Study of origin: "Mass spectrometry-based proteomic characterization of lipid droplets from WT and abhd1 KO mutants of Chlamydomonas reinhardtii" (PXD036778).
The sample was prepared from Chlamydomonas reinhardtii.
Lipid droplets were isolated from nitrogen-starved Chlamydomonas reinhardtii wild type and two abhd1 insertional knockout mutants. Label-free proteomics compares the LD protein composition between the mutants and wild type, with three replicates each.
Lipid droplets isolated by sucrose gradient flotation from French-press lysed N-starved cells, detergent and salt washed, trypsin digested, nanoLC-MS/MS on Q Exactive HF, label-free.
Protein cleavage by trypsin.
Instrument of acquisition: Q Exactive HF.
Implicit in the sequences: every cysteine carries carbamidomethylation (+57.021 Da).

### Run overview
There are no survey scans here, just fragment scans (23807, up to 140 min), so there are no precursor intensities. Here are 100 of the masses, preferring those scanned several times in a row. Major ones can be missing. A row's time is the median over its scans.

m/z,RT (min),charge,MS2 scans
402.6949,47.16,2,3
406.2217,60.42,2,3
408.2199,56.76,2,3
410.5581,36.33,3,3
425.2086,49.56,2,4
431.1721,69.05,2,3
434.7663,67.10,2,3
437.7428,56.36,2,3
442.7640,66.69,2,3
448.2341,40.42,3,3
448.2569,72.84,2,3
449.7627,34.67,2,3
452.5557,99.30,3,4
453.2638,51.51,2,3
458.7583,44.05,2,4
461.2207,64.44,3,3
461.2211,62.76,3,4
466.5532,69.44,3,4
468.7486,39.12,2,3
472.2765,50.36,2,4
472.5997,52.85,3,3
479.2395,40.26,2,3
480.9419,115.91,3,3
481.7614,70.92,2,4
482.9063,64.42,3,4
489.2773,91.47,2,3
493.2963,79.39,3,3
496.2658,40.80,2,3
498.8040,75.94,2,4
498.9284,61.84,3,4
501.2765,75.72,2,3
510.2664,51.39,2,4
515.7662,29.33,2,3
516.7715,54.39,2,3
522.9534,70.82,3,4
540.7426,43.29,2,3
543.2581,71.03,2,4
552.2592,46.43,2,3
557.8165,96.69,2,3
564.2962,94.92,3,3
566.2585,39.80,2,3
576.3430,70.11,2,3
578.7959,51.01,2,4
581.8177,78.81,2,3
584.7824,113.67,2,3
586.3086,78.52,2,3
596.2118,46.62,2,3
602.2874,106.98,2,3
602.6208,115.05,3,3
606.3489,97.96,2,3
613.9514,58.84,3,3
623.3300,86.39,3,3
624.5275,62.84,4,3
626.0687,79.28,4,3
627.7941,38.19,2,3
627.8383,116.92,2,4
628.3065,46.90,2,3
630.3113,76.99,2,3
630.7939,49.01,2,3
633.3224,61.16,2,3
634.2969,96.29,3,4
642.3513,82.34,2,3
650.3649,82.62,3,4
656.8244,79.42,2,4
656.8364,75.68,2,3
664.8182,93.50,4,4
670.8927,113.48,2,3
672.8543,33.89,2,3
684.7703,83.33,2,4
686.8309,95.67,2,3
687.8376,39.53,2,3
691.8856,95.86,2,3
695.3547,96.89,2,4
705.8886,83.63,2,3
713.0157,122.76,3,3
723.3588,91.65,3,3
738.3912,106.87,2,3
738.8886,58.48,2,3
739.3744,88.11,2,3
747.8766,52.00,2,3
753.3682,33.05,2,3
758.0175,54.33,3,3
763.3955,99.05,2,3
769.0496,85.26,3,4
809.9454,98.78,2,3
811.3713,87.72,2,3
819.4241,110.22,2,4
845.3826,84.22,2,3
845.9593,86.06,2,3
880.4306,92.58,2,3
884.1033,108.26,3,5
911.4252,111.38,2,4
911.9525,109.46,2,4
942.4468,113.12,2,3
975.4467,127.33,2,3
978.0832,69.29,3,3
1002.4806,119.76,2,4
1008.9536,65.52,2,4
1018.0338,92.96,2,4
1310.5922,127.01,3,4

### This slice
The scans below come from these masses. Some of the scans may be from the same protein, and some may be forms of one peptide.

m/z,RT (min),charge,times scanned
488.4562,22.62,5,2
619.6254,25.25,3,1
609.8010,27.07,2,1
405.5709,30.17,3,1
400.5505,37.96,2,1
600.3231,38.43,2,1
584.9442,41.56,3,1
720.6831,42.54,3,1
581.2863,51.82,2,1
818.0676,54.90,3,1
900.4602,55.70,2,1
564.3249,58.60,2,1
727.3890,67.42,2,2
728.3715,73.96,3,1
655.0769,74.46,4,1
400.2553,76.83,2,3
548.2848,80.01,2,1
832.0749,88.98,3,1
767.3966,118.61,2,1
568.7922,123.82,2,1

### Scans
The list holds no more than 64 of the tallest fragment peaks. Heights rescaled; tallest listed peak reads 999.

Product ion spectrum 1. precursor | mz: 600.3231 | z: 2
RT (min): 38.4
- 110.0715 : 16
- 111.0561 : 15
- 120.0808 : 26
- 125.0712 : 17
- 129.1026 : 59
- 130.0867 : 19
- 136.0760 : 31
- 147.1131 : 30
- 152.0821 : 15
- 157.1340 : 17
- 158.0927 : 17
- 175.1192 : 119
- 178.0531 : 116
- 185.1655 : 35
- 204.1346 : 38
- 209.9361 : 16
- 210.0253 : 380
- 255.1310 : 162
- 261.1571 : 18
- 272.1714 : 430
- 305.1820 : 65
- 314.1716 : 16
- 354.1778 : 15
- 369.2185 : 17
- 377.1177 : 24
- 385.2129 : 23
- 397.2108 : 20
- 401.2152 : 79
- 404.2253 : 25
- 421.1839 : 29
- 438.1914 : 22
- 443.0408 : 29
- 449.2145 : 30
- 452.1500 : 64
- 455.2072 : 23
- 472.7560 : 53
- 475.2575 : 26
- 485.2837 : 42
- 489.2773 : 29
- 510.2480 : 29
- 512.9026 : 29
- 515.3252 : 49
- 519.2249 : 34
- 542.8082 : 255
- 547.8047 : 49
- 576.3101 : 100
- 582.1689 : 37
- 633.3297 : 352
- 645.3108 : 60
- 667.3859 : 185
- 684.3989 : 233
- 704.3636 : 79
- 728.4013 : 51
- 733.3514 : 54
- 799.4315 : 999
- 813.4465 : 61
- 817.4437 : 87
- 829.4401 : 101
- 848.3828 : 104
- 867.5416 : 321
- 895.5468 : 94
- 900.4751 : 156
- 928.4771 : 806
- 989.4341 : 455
Annotated peaks:
158.0927,y1-NH3
175.1192,y1
272.1714,y2
354.1778,b3-NH3
401.2152,y3
542.8082,y9^2
667.3859,b6-NH3
684.3989,b6
728.4013,y6
799.4315,b7
829.4401,y7
900.4751,a8
928.4771,b8
Possible peptides:
* DRVTVLDEPR (confidence 98%)
Protein: N-acetylglucosaminylphosphatidylinositol deacetylase (CHLRE_06g300100v5, A0A2K3DQW6)

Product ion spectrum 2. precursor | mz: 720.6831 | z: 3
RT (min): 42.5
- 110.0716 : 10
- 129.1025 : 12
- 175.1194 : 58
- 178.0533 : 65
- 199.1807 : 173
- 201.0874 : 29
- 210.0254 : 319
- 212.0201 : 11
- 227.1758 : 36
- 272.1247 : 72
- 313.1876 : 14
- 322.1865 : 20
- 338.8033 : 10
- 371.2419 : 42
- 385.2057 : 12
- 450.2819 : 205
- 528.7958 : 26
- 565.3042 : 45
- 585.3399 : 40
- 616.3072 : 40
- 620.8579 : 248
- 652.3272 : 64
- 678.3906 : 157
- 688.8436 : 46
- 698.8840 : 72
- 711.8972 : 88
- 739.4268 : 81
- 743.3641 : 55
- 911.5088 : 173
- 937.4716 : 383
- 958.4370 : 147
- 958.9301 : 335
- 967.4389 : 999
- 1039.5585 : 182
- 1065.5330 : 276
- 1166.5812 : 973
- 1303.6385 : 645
Annotated peaks:
110.0716,immonium H
175.1194,y1
199.1807,a2
227.1758,b2
322.1865,y2
450.2819,y3
565.3042,y4
652.3272,y11^2
678.3906,y5
743.3641,y13-NH3^2
937.4716,y8
958.4370,y17-H2O^2
958.9301,y17-NH3^2
967.4389,y17^2
1065.5330,y9
1166.5812,y10
1303.6385,y11
Possible peptides:
* IISDNDQAHTQGSDIDKFR (confidence 99%)
Protein: Mitochondrial cardiolipin hydrolase (CHLREDRAFT_190403, A8IW99)

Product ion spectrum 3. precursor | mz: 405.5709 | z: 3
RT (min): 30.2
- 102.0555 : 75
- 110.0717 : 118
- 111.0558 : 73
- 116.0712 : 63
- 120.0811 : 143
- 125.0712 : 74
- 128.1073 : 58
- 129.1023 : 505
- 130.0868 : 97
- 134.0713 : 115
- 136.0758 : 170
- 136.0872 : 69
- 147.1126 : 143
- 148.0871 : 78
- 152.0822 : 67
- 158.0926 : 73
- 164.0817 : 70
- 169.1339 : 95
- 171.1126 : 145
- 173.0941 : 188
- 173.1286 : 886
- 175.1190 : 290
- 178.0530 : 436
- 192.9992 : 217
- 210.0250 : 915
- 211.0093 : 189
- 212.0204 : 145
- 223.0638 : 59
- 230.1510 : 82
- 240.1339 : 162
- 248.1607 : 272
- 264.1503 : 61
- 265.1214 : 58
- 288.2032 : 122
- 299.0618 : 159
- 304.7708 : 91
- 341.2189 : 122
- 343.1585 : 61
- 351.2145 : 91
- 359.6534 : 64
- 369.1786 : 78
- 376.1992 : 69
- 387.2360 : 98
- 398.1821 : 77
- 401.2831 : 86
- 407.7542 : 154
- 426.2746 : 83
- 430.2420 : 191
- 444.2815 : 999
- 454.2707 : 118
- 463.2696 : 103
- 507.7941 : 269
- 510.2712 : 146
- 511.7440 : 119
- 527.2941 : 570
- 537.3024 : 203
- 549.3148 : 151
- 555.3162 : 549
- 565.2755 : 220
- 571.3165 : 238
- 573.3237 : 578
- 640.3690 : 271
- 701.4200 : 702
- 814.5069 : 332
Annotated peaks:
102.0555,immonium E
116.0712,y2-NH3^2
129.1023,y1-H2O
130.0868,y1-NH3
147.1126,y1
171.1126,int VA
173.1286,a2
230.1510,y2-H2O
248.1607,y2
351.2145,y6^2
407.7542,y7^2
426.2746,y4-H2O
444.2815,y4
463.2696,y8-H2O^2
507.7941,y9^2
555.3162,y5-H2O
573.3237,y5
701.4200,y6
814.5069,y7
Possible peptides:
* TVAEIKEPVTK (confidence 99%)
Protein: Protein ENHANCED DISEASE RESISTANCE 2 C-terminal domain-containing protein (CHLRE_04g221050v5, A0A2K3DUC1)

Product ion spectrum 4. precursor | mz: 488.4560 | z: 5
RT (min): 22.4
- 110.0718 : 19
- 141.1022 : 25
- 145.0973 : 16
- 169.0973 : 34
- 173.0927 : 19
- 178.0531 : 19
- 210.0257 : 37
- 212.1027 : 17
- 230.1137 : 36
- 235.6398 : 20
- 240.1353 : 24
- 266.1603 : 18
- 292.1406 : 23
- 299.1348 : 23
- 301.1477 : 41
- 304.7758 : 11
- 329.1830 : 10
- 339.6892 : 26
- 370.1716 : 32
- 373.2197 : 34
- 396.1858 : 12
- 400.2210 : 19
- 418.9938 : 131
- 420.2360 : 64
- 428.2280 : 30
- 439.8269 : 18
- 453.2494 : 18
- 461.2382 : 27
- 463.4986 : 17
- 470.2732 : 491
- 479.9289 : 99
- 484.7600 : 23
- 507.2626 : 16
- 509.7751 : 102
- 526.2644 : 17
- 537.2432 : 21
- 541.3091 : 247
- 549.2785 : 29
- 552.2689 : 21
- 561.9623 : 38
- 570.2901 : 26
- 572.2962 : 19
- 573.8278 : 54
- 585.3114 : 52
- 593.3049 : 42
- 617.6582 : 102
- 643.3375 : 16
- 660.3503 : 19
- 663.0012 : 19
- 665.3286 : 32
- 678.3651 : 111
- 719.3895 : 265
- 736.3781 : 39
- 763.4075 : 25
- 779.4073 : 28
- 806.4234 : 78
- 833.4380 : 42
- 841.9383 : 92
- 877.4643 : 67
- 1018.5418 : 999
Annotated peaks:
110.0718,immonium H
141.1022,int PA-CO
145.0973,a2
169.0973,int PA
173.0927,b2
212.1027,b3-H2O
230.1137,b3
235.6398,y4^2
240.1353,int PAA
266.1603,int HK
292.1406,int PGH
301.1477,b4
329.1830,int TGAV
339.6892,y6^2
373.2197,y3
400.2210,b5
420.2360,int PGHK
453.2494,y4-NH3
470.2732,y4
479.9289,y14^3
509.7751,y10^2
541.3091,y5
549.2785,int PAATHA
570.2901,b7-H2O
573.8278,y11^2
585.3114,y18^3
617.6582,y19^3
660.3503,y6-H2O
678.3651,y6
719.3895,y14^2
779.4073,y7
806.4234,y16^2
833.4380,y8-NH3
841.9383,y17^2
877.4643,y18^2
1018.5418,y10
Possible peptides:
* ATGAVSTPAASSPGHKPAATHAPPTR (confidence 99%)
Protein: Ubiquinol oxidase (AOX1, O65000)

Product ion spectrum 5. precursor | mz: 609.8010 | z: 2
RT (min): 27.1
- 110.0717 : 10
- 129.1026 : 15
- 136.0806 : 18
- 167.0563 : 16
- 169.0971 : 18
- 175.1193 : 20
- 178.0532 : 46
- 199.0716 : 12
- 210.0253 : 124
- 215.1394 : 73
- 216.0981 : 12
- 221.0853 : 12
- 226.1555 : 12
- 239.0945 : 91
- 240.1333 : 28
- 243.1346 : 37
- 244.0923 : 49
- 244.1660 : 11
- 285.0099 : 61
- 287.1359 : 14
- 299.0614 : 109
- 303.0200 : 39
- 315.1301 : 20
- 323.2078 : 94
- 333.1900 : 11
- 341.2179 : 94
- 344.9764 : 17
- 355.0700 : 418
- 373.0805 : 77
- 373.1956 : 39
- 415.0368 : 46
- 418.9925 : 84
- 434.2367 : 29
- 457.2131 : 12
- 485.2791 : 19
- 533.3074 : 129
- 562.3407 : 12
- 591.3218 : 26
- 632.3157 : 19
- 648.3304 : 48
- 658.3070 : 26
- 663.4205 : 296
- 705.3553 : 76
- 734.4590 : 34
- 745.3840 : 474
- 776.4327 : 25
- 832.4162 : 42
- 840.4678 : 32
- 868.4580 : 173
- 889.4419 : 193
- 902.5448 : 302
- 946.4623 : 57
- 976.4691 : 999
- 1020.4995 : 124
Annotated peaks:
175.1193,y1
215.1394,a2
243.1346,b2
333.1900,y3
373.1956,y7^2
434.2367,y4
533.3074,y5
648.3304,y6
745.3840,y7
832.4162,y8
889.4419,y9
976.4691,y10
Possible peptides:
* LESGSPDVTGTR (confidence 99%)
Protein: galactinol--sucrose galactosyltransferase (CHLRE_16g666334v5, A0A2K3CTW5)
Likely also present: DGAAPAAPPKPPK [z=2] - b3 244.0923, y2 244.1660, b4 315.1301, y3 341.2179, y6 663.4205, y7 734.4590, y9 902.5448

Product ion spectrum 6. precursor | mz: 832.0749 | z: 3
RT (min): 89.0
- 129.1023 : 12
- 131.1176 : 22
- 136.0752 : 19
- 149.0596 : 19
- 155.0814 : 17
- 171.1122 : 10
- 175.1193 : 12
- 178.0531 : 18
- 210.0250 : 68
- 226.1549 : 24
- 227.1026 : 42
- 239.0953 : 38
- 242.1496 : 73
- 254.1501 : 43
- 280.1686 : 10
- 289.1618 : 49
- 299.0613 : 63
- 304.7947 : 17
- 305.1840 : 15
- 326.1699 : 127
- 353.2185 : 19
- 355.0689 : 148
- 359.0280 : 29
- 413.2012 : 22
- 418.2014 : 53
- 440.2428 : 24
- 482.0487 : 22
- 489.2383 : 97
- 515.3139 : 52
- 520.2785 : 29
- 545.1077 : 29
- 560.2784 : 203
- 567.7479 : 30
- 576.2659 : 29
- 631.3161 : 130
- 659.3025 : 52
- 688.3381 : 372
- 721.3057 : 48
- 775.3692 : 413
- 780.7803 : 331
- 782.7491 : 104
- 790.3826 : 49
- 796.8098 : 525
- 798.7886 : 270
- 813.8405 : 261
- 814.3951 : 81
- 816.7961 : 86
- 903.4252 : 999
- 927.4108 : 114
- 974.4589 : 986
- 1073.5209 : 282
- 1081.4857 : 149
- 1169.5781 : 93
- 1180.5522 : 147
Annotated peaks:
136.0752,immonium Y
155.0814,int PG
171.1122,int VA
175.1193,y1
227.1026,int PE
242.1496,b2
254.1501,int PGV
289.1618,y3
326.1699,int PEV
353.2185,int PGVV
413.2012,int PEVS
418.2014,y4
489.2383,y5
560.2784,y6
576.2659,int PEVSY
631.3161,y7
688.3381,y8
775.3692,y9
903.4252,y11
974.4589,y12
1073.5209,y13
Possible peptides:
* LQPEVSYTYSPGVVAAGSGAAAEGGR (confidence 90%)
Protein: galactinol--sucrose galactosyltransferase (CHLRE_16g666334v5, A0A2K3CTW5)

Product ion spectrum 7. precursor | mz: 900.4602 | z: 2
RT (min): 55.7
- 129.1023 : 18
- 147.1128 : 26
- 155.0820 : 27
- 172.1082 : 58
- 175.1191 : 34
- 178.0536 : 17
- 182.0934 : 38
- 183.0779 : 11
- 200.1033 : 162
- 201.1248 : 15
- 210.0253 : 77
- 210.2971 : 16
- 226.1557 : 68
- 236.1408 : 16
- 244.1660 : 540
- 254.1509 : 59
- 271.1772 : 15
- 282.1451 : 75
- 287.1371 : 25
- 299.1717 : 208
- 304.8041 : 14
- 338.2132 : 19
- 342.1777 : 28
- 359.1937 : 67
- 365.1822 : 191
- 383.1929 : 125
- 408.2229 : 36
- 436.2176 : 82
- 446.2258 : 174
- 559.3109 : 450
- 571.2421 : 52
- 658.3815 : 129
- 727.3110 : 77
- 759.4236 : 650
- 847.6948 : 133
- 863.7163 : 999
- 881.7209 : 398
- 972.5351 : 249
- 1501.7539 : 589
Annotated peaks:
129.1023,y1-H2O
147.1128,y1
172.1082,a2
182.0934,b2-H2O
183.0779,b2-NH3
200.1033,b2
201.1248,int VT
226.1557,y2-H2O
244.1660,y2
271.1772,a3
282.1451,b3-NH3
287.1371,int TAN
299.1717,b3
359.1937,y3
383.1929,b4-NH3
446.2258,y4
559.3109,y5
658.3815,y6
759.4236,y7
972.5351,y9
1501.7539,y14
Possible peptides:
* QAVTANNENVTVLSDPK (confidence 99%)
Protein: Mitochondrial cardiolipin hydrolase (CHLREDRAFT_190403, A8IW99)

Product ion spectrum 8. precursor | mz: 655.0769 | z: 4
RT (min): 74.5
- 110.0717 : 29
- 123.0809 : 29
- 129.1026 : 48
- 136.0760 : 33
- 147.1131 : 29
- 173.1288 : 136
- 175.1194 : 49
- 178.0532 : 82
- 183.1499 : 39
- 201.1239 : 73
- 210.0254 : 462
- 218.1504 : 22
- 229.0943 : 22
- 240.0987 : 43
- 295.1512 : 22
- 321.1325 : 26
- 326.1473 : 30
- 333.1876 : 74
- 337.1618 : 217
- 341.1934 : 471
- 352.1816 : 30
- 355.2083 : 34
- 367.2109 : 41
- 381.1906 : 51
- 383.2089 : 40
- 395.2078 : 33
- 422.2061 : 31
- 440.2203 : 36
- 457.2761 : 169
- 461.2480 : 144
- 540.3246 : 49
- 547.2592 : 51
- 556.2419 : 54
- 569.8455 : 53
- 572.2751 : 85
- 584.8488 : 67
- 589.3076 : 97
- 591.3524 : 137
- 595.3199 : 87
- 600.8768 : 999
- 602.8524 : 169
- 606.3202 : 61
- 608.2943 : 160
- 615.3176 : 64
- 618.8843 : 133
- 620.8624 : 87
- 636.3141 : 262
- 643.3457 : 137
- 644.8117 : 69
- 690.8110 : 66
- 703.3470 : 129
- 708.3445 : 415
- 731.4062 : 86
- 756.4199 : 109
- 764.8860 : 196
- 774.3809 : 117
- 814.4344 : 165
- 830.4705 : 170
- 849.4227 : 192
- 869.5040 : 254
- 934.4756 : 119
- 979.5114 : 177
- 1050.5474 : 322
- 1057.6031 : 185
Annotated peaks:
110.0717,immonium H
173.1288,a2
175.1194,y1
201.1239,b2
295.1512,y5^2
333.1876,y3
352.1816,y6^2
461.2480,y4
572.2751,y5-NH3
589.3076,y5
595.3199,b6
615.3176,b17^3
703.3470,y6
708.3445,b13^2
764.8860,b14^2
774.3809,y7
814.4344,b15^2
849.4227,b16-NH3^2
Possible peptides:
* SLVTGHPEIDTHQIVSEANQQSAR (confidence 90%)
Protein: Fibronectin type-III domain-containing protein (CHLRE_13g590400v5, A8IW64)

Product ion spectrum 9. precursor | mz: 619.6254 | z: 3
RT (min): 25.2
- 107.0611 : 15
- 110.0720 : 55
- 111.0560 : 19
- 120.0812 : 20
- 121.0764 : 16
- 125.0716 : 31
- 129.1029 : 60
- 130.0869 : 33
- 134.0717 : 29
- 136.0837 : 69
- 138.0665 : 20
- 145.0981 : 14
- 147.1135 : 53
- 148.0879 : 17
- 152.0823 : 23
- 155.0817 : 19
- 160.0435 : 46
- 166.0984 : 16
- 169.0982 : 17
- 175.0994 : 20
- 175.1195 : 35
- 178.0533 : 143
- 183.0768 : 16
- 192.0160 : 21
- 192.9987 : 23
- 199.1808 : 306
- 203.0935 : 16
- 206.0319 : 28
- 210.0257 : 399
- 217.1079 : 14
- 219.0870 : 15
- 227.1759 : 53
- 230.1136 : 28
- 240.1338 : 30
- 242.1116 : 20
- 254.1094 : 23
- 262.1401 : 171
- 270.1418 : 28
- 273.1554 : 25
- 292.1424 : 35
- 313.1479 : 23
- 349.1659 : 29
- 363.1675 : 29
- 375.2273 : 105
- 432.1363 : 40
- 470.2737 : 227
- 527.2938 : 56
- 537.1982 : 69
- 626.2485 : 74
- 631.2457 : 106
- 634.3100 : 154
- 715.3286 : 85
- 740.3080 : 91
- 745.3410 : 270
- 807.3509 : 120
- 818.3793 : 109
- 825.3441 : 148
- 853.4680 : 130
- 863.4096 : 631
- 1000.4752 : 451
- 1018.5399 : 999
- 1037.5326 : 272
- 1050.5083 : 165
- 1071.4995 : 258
Relative to scan 2, the neutral mass is about 303.17 Da lighter. Recurring here: that scan's b2. Shifted by that mass: that scan's y3 to 147.1135 (y1 here), y5 to 375.2273 (y3 here), y8 to 634.3100 (y6 here), y10 to 863.4096 (y8 here), y11 to 1000.4752 (y9 here).
Annotated peaks:
110.0720,immonium H
129.1029,y1-H2O
130.0869,y1-NH3
147.1135,y1
199.1808,a2
227.1759,b2
262.1401,y2
375.2273,y3
432.1363,int SDND
634.3100,y6
745.3410,y7-NH3
807.3509,y15-NH3^2
863.4096,y8
1000.4752,y9
1071.4995,y10
Possible peptides:
* IISDNDQAHTQGSDIDK (confidence 99%)
Protein: Mitochondrial cardiolipin hydrolase (CHLREDRAFT_190403, A8IW99)

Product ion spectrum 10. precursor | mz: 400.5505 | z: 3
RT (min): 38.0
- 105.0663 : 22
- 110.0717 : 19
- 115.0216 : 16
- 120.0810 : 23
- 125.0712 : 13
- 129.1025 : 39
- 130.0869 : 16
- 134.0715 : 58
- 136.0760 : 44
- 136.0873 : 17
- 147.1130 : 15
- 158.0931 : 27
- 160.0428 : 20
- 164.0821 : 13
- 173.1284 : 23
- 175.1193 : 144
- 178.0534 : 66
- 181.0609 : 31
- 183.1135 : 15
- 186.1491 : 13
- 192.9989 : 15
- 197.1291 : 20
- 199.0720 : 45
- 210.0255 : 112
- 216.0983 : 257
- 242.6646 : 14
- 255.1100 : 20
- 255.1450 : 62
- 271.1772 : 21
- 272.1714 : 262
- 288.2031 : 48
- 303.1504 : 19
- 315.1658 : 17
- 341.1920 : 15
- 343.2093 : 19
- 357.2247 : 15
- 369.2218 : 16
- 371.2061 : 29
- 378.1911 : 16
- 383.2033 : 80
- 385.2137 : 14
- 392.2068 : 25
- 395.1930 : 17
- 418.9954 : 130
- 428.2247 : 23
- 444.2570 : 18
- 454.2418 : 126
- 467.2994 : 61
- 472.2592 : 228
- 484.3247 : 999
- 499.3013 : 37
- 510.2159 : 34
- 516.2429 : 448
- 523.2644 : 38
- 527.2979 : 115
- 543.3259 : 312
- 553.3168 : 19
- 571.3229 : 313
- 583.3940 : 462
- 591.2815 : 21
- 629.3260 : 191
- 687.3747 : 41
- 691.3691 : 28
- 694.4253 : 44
Annotated peaks:
158.0931,y1-NH3
175.1193,y1
255.1100,b2-NH3
255.1450,y2-NH3
272.1714,y2
315.1658,y5^2
343.2093,a3
357.2247,int RVT
371.2061,b3
383.2033,y3-H2O
444.2570,a4
454.2418,b4-H2O
472.2592,b4
516.2429,y4
543.3259,a5
553.3168,b5-H2O
571.3229,b5
629.3260,y5
Possible peptides:
* DRVTVLDEPR (confidence 99%)
Protein: N-acetylglucosaminylphosphatidylinositol deacetylase (CHLRE_06g300100v5, A0A2K3DQW6)

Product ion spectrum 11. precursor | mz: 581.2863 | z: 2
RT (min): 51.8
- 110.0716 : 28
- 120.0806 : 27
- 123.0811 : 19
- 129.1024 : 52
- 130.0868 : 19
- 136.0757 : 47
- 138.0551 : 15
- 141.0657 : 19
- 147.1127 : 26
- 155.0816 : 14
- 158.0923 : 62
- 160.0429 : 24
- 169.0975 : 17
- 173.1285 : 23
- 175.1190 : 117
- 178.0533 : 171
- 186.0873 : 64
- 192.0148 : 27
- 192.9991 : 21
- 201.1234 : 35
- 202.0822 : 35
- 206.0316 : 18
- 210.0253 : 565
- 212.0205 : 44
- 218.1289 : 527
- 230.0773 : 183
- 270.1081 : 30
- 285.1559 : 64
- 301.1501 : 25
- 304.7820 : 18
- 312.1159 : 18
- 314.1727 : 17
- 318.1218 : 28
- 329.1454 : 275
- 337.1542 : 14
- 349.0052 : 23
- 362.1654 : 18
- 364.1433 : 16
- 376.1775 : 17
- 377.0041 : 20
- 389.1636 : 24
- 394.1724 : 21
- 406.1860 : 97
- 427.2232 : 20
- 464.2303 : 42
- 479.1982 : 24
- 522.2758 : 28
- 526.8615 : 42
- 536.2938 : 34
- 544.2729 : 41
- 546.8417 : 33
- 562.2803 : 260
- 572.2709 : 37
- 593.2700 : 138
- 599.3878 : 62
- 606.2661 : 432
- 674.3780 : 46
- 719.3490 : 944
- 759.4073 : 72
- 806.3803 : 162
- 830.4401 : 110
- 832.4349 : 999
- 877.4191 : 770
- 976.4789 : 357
Annotated peaks:
158.0923,a2
175.1190,y1
186.0873,b2
285.1559,b3
464.2303,y4
593.2700,y5
806.3803,y7
877.4191,y8
976.4789,y9
Possible peptides:
* NAVANVEASMR (confidence 85%)
* NDVILAEACR picked at isotope +1 (confidence 5%)
Protein: galactinol--sucrose galactosyltransferase (CHLRE_16g666334v5, A0A2K3CTW5)

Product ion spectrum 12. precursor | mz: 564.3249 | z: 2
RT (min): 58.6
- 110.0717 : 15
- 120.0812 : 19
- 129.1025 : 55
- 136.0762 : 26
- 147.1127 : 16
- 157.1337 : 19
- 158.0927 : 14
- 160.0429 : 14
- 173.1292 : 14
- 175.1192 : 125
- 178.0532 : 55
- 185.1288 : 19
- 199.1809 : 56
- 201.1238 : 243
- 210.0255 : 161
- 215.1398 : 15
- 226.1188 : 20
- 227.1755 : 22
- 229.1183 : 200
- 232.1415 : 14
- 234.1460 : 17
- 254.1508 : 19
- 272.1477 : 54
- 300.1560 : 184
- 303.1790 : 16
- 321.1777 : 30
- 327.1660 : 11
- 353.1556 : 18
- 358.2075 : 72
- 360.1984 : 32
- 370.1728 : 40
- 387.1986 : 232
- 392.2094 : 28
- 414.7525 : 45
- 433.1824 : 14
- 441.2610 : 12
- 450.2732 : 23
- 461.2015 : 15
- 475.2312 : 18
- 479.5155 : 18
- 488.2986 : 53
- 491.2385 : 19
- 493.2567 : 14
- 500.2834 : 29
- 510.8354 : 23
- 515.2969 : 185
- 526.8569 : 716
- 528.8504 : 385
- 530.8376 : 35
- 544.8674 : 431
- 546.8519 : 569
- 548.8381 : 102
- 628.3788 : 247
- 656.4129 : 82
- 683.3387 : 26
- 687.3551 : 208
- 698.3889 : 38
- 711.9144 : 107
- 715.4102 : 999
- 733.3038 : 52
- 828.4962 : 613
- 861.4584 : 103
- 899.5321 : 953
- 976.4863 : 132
Annotated peaks:
157.1337,int IA-CO
158.0927,y1-NH3
175.1192,y1
185.1288,int IA
201.1238,a2
229.1183,b2
300.1560,b3
358.2075,y6^2
370.1728,y3-NH3
387.1986,y3
414.7525,y7^2
441.2610,y8-H2O^2
450.2732,y8^2
515.2969,y4
628.3788,y5
698.3889,y6-NH3
715.4102,y6
828.4962,y7
899.5321,y8
Possible peptides:
* DIALSLKPDR (confidence 99%)
Protein: Fibronectin type-III domain-containing protein (CHLRE_13g590400v5, A8IW64)

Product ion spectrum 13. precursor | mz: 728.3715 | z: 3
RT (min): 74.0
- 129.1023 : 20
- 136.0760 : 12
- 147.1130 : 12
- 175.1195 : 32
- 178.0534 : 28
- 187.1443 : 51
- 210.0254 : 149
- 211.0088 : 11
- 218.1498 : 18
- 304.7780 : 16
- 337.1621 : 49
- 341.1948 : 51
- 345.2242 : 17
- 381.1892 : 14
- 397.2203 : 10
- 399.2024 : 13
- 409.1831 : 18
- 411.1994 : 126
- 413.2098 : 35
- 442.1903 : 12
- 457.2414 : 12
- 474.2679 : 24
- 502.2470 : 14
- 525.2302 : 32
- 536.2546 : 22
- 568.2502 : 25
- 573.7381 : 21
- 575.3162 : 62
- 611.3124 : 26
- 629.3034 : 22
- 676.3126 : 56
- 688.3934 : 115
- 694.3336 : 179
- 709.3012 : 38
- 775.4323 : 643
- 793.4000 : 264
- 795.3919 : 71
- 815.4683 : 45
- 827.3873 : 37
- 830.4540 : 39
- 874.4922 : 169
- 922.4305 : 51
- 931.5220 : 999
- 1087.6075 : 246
Annotated peaks:
175.1195,y1
337.1621,b3
345.2242,y3
457.2414,y4-NH3
474.2679,y4
536.2546,b6
568.2502,b13-H2O^2
575.3162,y5
676.3126,b8-H2O
688.3934,y6
694.3336,b8
775.4323,y7
793.4000,b9
874.4922,y8
922.4305,b10
931.5220,y9
1087.6075,y11
Possible peptides:
* AQHAGASAVESSGVGVSITEAVR (confidence 99%)
Protein: galactinol--sucrose galactosyltransferase (CHLRE_16g666334v5, A0A2K3CTW5)

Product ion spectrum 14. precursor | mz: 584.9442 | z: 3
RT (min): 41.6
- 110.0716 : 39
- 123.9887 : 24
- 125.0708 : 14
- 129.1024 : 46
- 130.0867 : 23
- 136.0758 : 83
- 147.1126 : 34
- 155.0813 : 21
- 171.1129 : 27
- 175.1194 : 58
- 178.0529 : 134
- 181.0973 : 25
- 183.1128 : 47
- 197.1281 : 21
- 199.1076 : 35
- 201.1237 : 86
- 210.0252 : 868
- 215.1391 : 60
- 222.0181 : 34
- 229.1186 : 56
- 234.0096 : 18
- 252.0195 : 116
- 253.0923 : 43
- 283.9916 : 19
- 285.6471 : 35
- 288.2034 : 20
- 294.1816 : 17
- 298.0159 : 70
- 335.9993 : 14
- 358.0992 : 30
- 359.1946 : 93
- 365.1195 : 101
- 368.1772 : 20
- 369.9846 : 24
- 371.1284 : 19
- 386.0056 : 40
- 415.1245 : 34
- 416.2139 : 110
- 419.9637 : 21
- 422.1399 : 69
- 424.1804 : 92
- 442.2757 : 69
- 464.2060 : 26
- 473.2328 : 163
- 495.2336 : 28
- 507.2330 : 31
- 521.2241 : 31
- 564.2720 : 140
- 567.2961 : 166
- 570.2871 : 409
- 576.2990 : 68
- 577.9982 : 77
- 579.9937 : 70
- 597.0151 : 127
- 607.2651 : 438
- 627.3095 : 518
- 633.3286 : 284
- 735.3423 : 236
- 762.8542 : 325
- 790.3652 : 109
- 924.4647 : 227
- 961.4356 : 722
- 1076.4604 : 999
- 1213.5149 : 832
Annotated peaks:
110.0716,immonium H
129.1024,y1-H2O
130.0867,y1-NH3
136.0758,immonium Y
147.1126,y1
155.0813,int GP
171.1129,int PT-CO
181.0973,int PT-H2O
197.1281,int TI-H2O
199.1076,int PT
201.1237,a2
215.1391,int TI
229.1186,b2
253.0923,int HD
285.6471,y6^2
359.1946,y3
416.2139,y4
424.1804,int PGGPD
473.2328,y5
570.2871,y6
607.2651,y13^2
627.3095,y7
762.8542,y16^2
790.3652,y8
961.4356,y11
1076.4604,y12
1213.5149,y13
Possible peptides:
* IDPTIHDGGGYGPGGPDK (confidence 99%)
Protein: Fibronectin type-III domain-containing protein (CHLRE_13g590400v5, A8IW64)

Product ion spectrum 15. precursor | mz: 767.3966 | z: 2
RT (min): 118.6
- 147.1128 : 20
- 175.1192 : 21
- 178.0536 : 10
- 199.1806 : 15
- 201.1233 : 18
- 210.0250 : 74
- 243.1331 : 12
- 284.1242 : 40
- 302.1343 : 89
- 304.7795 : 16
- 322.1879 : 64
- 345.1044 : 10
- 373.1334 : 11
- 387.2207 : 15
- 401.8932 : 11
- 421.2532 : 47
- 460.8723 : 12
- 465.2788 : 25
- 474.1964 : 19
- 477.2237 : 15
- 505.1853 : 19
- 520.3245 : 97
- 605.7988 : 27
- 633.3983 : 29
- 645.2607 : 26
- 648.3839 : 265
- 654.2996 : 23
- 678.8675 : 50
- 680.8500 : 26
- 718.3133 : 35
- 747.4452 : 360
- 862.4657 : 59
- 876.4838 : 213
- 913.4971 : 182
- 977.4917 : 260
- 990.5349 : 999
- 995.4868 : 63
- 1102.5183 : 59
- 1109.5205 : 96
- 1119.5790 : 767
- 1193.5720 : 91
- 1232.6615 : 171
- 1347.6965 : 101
Annotated peaks:
175.1192,y1
243.1331,int LE
284.1242,b3-H2O
302.1343,b3
322.1879,y2
373.1334,int ENE
421.2532,y3
520.3245,y4
648.3839,y5
747.4452,y6
876.4838,y7
990.5349,y8
1119.5790,y9
1232.6615,y10
1347.6965,y11
Possible peptides:
* VSDLENEVQVVFR (confidence 99%)
Protein: galactinol--sucrose galactosyltransferase (CHLRE_16g666334v5, A0A2K3CTW5)

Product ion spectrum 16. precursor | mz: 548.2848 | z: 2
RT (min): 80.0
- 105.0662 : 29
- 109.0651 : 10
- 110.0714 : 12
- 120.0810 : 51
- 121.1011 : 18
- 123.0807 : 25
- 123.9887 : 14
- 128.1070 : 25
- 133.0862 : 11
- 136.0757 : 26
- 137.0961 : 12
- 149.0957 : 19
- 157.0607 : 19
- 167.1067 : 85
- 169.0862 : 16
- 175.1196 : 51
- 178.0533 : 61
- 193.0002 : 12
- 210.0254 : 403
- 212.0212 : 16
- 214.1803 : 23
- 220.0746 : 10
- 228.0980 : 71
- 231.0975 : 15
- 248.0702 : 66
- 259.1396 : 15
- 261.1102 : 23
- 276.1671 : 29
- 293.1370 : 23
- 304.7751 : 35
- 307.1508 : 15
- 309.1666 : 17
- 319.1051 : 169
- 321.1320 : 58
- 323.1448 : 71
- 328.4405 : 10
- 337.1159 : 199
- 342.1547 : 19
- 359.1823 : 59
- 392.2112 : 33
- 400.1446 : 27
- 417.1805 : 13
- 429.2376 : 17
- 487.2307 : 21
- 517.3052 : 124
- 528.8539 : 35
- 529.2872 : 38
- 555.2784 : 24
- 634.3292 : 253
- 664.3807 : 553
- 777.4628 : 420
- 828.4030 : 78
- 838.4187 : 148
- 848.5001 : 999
Annotated peaks:
120.0810,immonium F
175.1196,y1
220.0746,a2
248.0702,b2
259.1396,y2-NH3
276.1671,y2
319.1051,b3
517.3052,y4
664.3807,y5
777.4628,y6
848.5001,y7
Possible peptides:
* SCALFQITR (confidence 99%)
Protein: N-acetylglucosaminylphosphatidylinositol deacetylase (CHLRE_06g300100v5, A0A2K3DQW6)

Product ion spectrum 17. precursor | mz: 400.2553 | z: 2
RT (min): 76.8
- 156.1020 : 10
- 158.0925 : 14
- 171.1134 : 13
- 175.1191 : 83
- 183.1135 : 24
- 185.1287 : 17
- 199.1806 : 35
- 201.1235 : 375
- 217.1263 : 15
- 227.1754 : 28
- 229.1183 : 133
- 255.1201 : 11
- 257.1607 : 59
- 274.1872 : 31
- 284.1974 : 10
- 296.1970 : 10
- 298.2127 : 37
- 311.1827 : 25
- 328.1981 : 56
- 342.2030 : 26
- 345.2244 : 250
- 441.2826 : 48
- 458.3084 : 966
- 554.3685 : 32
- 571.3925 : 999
Annotated peaks:
158.0925,y1-NH3
171.1134,int AV
175.1191,y1
185.1287,int LA
199.1806,int LI-CO
201.1235,a2
227.1754,int LI
229.1183,b2
257.1607,y2-NH3
274.1872,y2
284.1974,int LAV
298.2127,int ILA
328.1981,y3-NH3
342.2030,b3
345.2244,y3
441.2826,y4-NH3
458.3084,y4
554.3685,y5-NH3
571.3925,y5
Possible peptides:
* DLILAVR (confidence 90%)
Protein: Ubiquinol oxidase (AOX1, O65000) (or a close relative)

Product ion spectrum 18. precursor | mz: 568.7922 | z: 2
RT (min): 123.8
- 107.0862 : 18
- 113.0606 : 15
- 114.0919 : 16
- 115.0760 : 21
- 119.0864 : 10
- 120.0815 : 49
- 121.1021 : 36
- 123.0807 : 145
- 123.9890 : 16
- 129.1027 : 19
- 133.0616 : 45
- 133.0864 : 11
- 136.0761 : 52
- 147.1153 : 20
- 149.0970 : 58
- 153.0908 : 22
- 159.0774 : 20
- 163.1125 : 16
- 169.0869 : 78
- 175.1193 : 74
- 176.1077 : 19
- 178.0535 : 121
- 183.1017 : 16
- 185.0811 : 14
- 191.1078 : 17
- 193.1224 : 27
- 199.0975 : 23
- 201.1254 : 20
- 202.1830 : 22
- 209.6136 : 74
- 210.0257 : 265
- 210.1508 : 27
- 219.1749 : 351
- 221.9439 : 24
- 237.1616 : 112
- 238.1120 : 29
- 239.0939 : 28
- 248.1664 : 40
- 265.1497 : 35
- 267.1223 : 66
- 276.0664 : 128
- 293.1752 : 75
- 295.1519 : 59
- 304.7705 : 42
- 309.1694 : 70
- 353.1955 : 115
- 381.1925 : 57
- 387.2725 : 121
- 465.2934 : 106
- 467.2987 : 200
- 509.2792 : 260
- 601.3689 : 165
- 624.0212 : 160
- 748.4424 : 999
Annotated peaks:
120.0815,immonium F
175.1193,y1
276.0664,b2
387.2725,y3
601.3689,y5
748.4424,y6
Possible peptides:
* DCLFVDVLR (confidence 98%)
Protein: galactinol--sucrose galactosyltransferase (CHLRE_16g666334v5, A0A2K3CTW5)

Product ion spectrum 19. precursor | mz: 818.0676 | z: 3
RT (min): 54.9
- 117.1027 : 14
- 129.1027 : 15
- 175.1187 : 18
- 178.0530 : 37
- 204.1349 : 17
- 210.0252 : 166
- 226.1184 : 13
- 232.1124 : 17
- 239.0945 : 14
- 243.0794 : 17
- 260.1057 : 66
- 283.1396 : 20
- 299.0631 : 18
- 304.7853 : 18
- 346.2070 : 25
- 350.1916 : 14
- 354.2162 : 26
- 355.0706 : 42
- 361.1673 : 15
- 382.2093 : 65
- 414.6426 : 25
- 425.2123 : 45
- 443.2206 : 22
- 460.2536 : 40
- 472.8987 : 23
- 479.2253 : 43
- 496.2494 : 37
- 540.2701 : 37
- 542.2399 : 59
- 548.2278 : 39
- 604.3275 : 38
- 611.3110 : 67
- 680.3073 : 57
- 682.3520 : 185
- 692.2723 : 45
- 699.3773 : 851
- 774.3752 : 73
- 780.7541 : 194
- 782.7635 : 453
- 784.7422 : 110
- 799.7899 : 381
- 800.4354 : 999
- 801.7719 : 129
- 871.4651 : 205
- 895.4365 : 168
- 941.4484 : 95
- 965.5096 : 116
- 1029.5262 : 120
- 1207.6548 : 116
Annotated peaks:
129.1027,y1-H2O
204.1349,y2
226.1184,int PAG
232.1124,a2
260.1057,b2
283.1396,int PAGG
346.2070,y4
350.1916,y8^2
382.2093,int PAGGV
425.2123,int PAANA
443.2206,y5-NH3
460.2536,y5
496.2494,int PAANAA
542.2399,b6
682.3520,y8-NH3
699.3773,y8
800.4354,y9
871.4651,y10
941.4484,b11
1029.5262,y12
Possible peptides:
* VCPAGGVTGAAVDGPGGGTATPAANAAGK (confidence 90%)
Protein: 1-alkyl-2-acetylglycerophosphocholine esterase (CHLRE_12g505400v5, A0A2K3D2Z9)

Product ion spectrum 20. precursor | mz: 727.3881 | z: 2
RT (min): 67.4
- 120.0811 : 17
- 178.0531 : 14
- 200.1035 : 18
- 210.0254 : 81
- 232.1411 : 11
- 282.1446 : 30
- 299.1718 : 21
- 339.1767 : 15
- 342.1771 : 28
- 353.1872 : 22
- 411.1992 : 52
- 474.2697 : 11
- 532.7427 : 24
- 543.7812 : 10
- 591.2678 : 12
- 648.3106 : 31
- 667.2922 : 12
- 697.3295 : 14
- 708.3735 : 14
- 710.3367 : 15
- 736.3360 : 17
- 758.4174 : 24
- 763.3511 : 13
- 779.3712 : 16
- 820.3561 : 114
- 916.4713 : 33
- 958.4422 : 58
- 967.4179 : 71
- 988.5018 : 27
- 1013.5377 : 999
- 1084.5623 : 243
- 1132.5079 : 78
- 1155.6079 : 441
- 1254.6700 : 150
Annotated peaks:
200.1035,b2
232.1411,y2
282.1446,b3-NH3
299.1718,b3
353.1872,b4-NH3
474.2697,y4
758.4174,y8
916.4713,y10
1013.5377,y11
1084.5623,y12
1155.6079,y13
1254.6700,y14
Possible peptides:
* QAVAAPSAAAAAIEGR (confidence 99%)
Protein: galactinol--sucrose galactosyltransferase (CHLRE_16g666334v5, A0A2K3CTW5)

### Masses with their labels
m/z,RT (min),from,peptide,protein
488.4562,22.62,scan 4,ATGAVSTPAASSPGHKPAATHAPPTR,AOX1
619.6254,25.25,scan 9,IISDNDQAHTQGSDIDK,CHLREDRAFT_190403
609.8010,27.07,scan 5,LESGSPDVTGTR,galactinol--sucrose galactosyltransferase (A0A2K3CTW5)
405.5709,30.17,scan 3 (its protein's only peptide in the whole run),TVAEIKEPVTK,Protein ENHANCED DISEASE RESISTANCE 2 C-terminal domain-containing protein (A0A2K3DUC1) (rests on one peptide)
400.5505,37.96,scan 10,DRVTVLDEPR,N-acetylglucosaminylphosphatidylinositol deacetylase (A0A2K3DQW6)
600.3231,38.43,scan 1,DRVTVLDEPR,N-acetylglucosaminylphosphatidylinositol deacetylase (A0A2K3DQW6)
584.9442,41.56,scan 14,IDPTIHDGGGYGPGGPDK,Fibronectin type-III domain-containing protein (A8IW64)
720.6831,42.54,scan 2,IISDNDQAHTQGSDIDKFR,CHLREDRAFT_190403
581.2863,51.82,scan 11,NAVANVEASMR,galactinol--sucrose galactosyltransferase (A0A2K3CTW5)
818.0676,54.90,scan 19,VCPAGGVTGAAVDGPGGGTATPAANAAGK,1-alkyl-2-acetylglycerophosphocholine esterase (A0A2K3D2Z9)
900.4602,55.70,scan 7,QAVTANNENVTVLSDPK,CHLREDRAFT_190403
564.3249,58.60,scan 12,DIALSLKPDR,Fibronectin type-III domain-containing protein (A8IW64)
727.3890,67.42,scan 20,QAVAAPSAAAAAIEGR,galactinol--sucrose galactosyltransferase (A0A2K3CTW5)
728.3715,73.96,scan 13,AQHAGASAVESSGVGVSITEAVR,galactinol--sucrose galactosyltransferase (A0A2K3CTW5)
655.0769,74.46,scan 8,SLVTGHPEIDTHQIVSEANQQSAR,Fibronectin type-III domain-containing protein (A8IW64)
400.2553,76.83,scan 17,DLILAVR,AOX1 (or a close relative)
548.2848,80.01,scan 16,SCALFQITR,N-acetylglucosaminylphosphatidylinositol deacetylase (A0A2K3DQW6)
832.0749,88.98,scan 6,LQPEVSYTYSPGVVAAGSGAAAEGGR,galactinol--sucrose galactosyltransferase (A0A2K3CTW5)
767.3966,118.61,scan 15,VSDLENEVQVVFR,galactinol--sucrose galactosyltransferase (A0A2K3CTW5)
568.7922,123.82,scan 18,DCLFVDVLR,galactinol--sucrose galactosyltransferase (A0A2K3CTW5)

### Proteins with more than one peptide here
- Scans 1, 10 and 16: 2 peptides of N-acetylglucosaminylphosphatidylinositol deacetylase (CHLRE_06g300100v5, A0A2K3DQW6). These scans cover residues 88-106 of its 299 residues.
- Scans 2, 7 and 9: 3 peptides of Mitochondrial cardiolipin hydrolase (CHLREDRAFT_190403, A8IW99). These scans cover residues 135-153 and 190-206 of its 223 residues.
- Scans 4 and 17: 2 peptides of Ubiquinol oxidase (AOX1, O65000). These scans cover residues 51-76 and 321-327 of its 360 residues. 1 of the peptides could also come from a close relative.
- Scans 5, 6, 11, 13, 15, 18 and 20: 7 peptides of galactinol--sucrose galactosyltransferase (CHLRE_16g666334v5, A0A2K3CTW5). These scans cover residues 92-107, 160-170, 271-282, 504-526, 926-934, 1136-1161 and 1169-1181 of its 1184 residues.
- Scans 8, 12 and 14: 3 peptides of Fibronectin type-III domain-containing protein (CHLRE_13g590400v5, A8IW64). These scans cover residues 151-168, 193-202 and 261-284 of its 317 residues.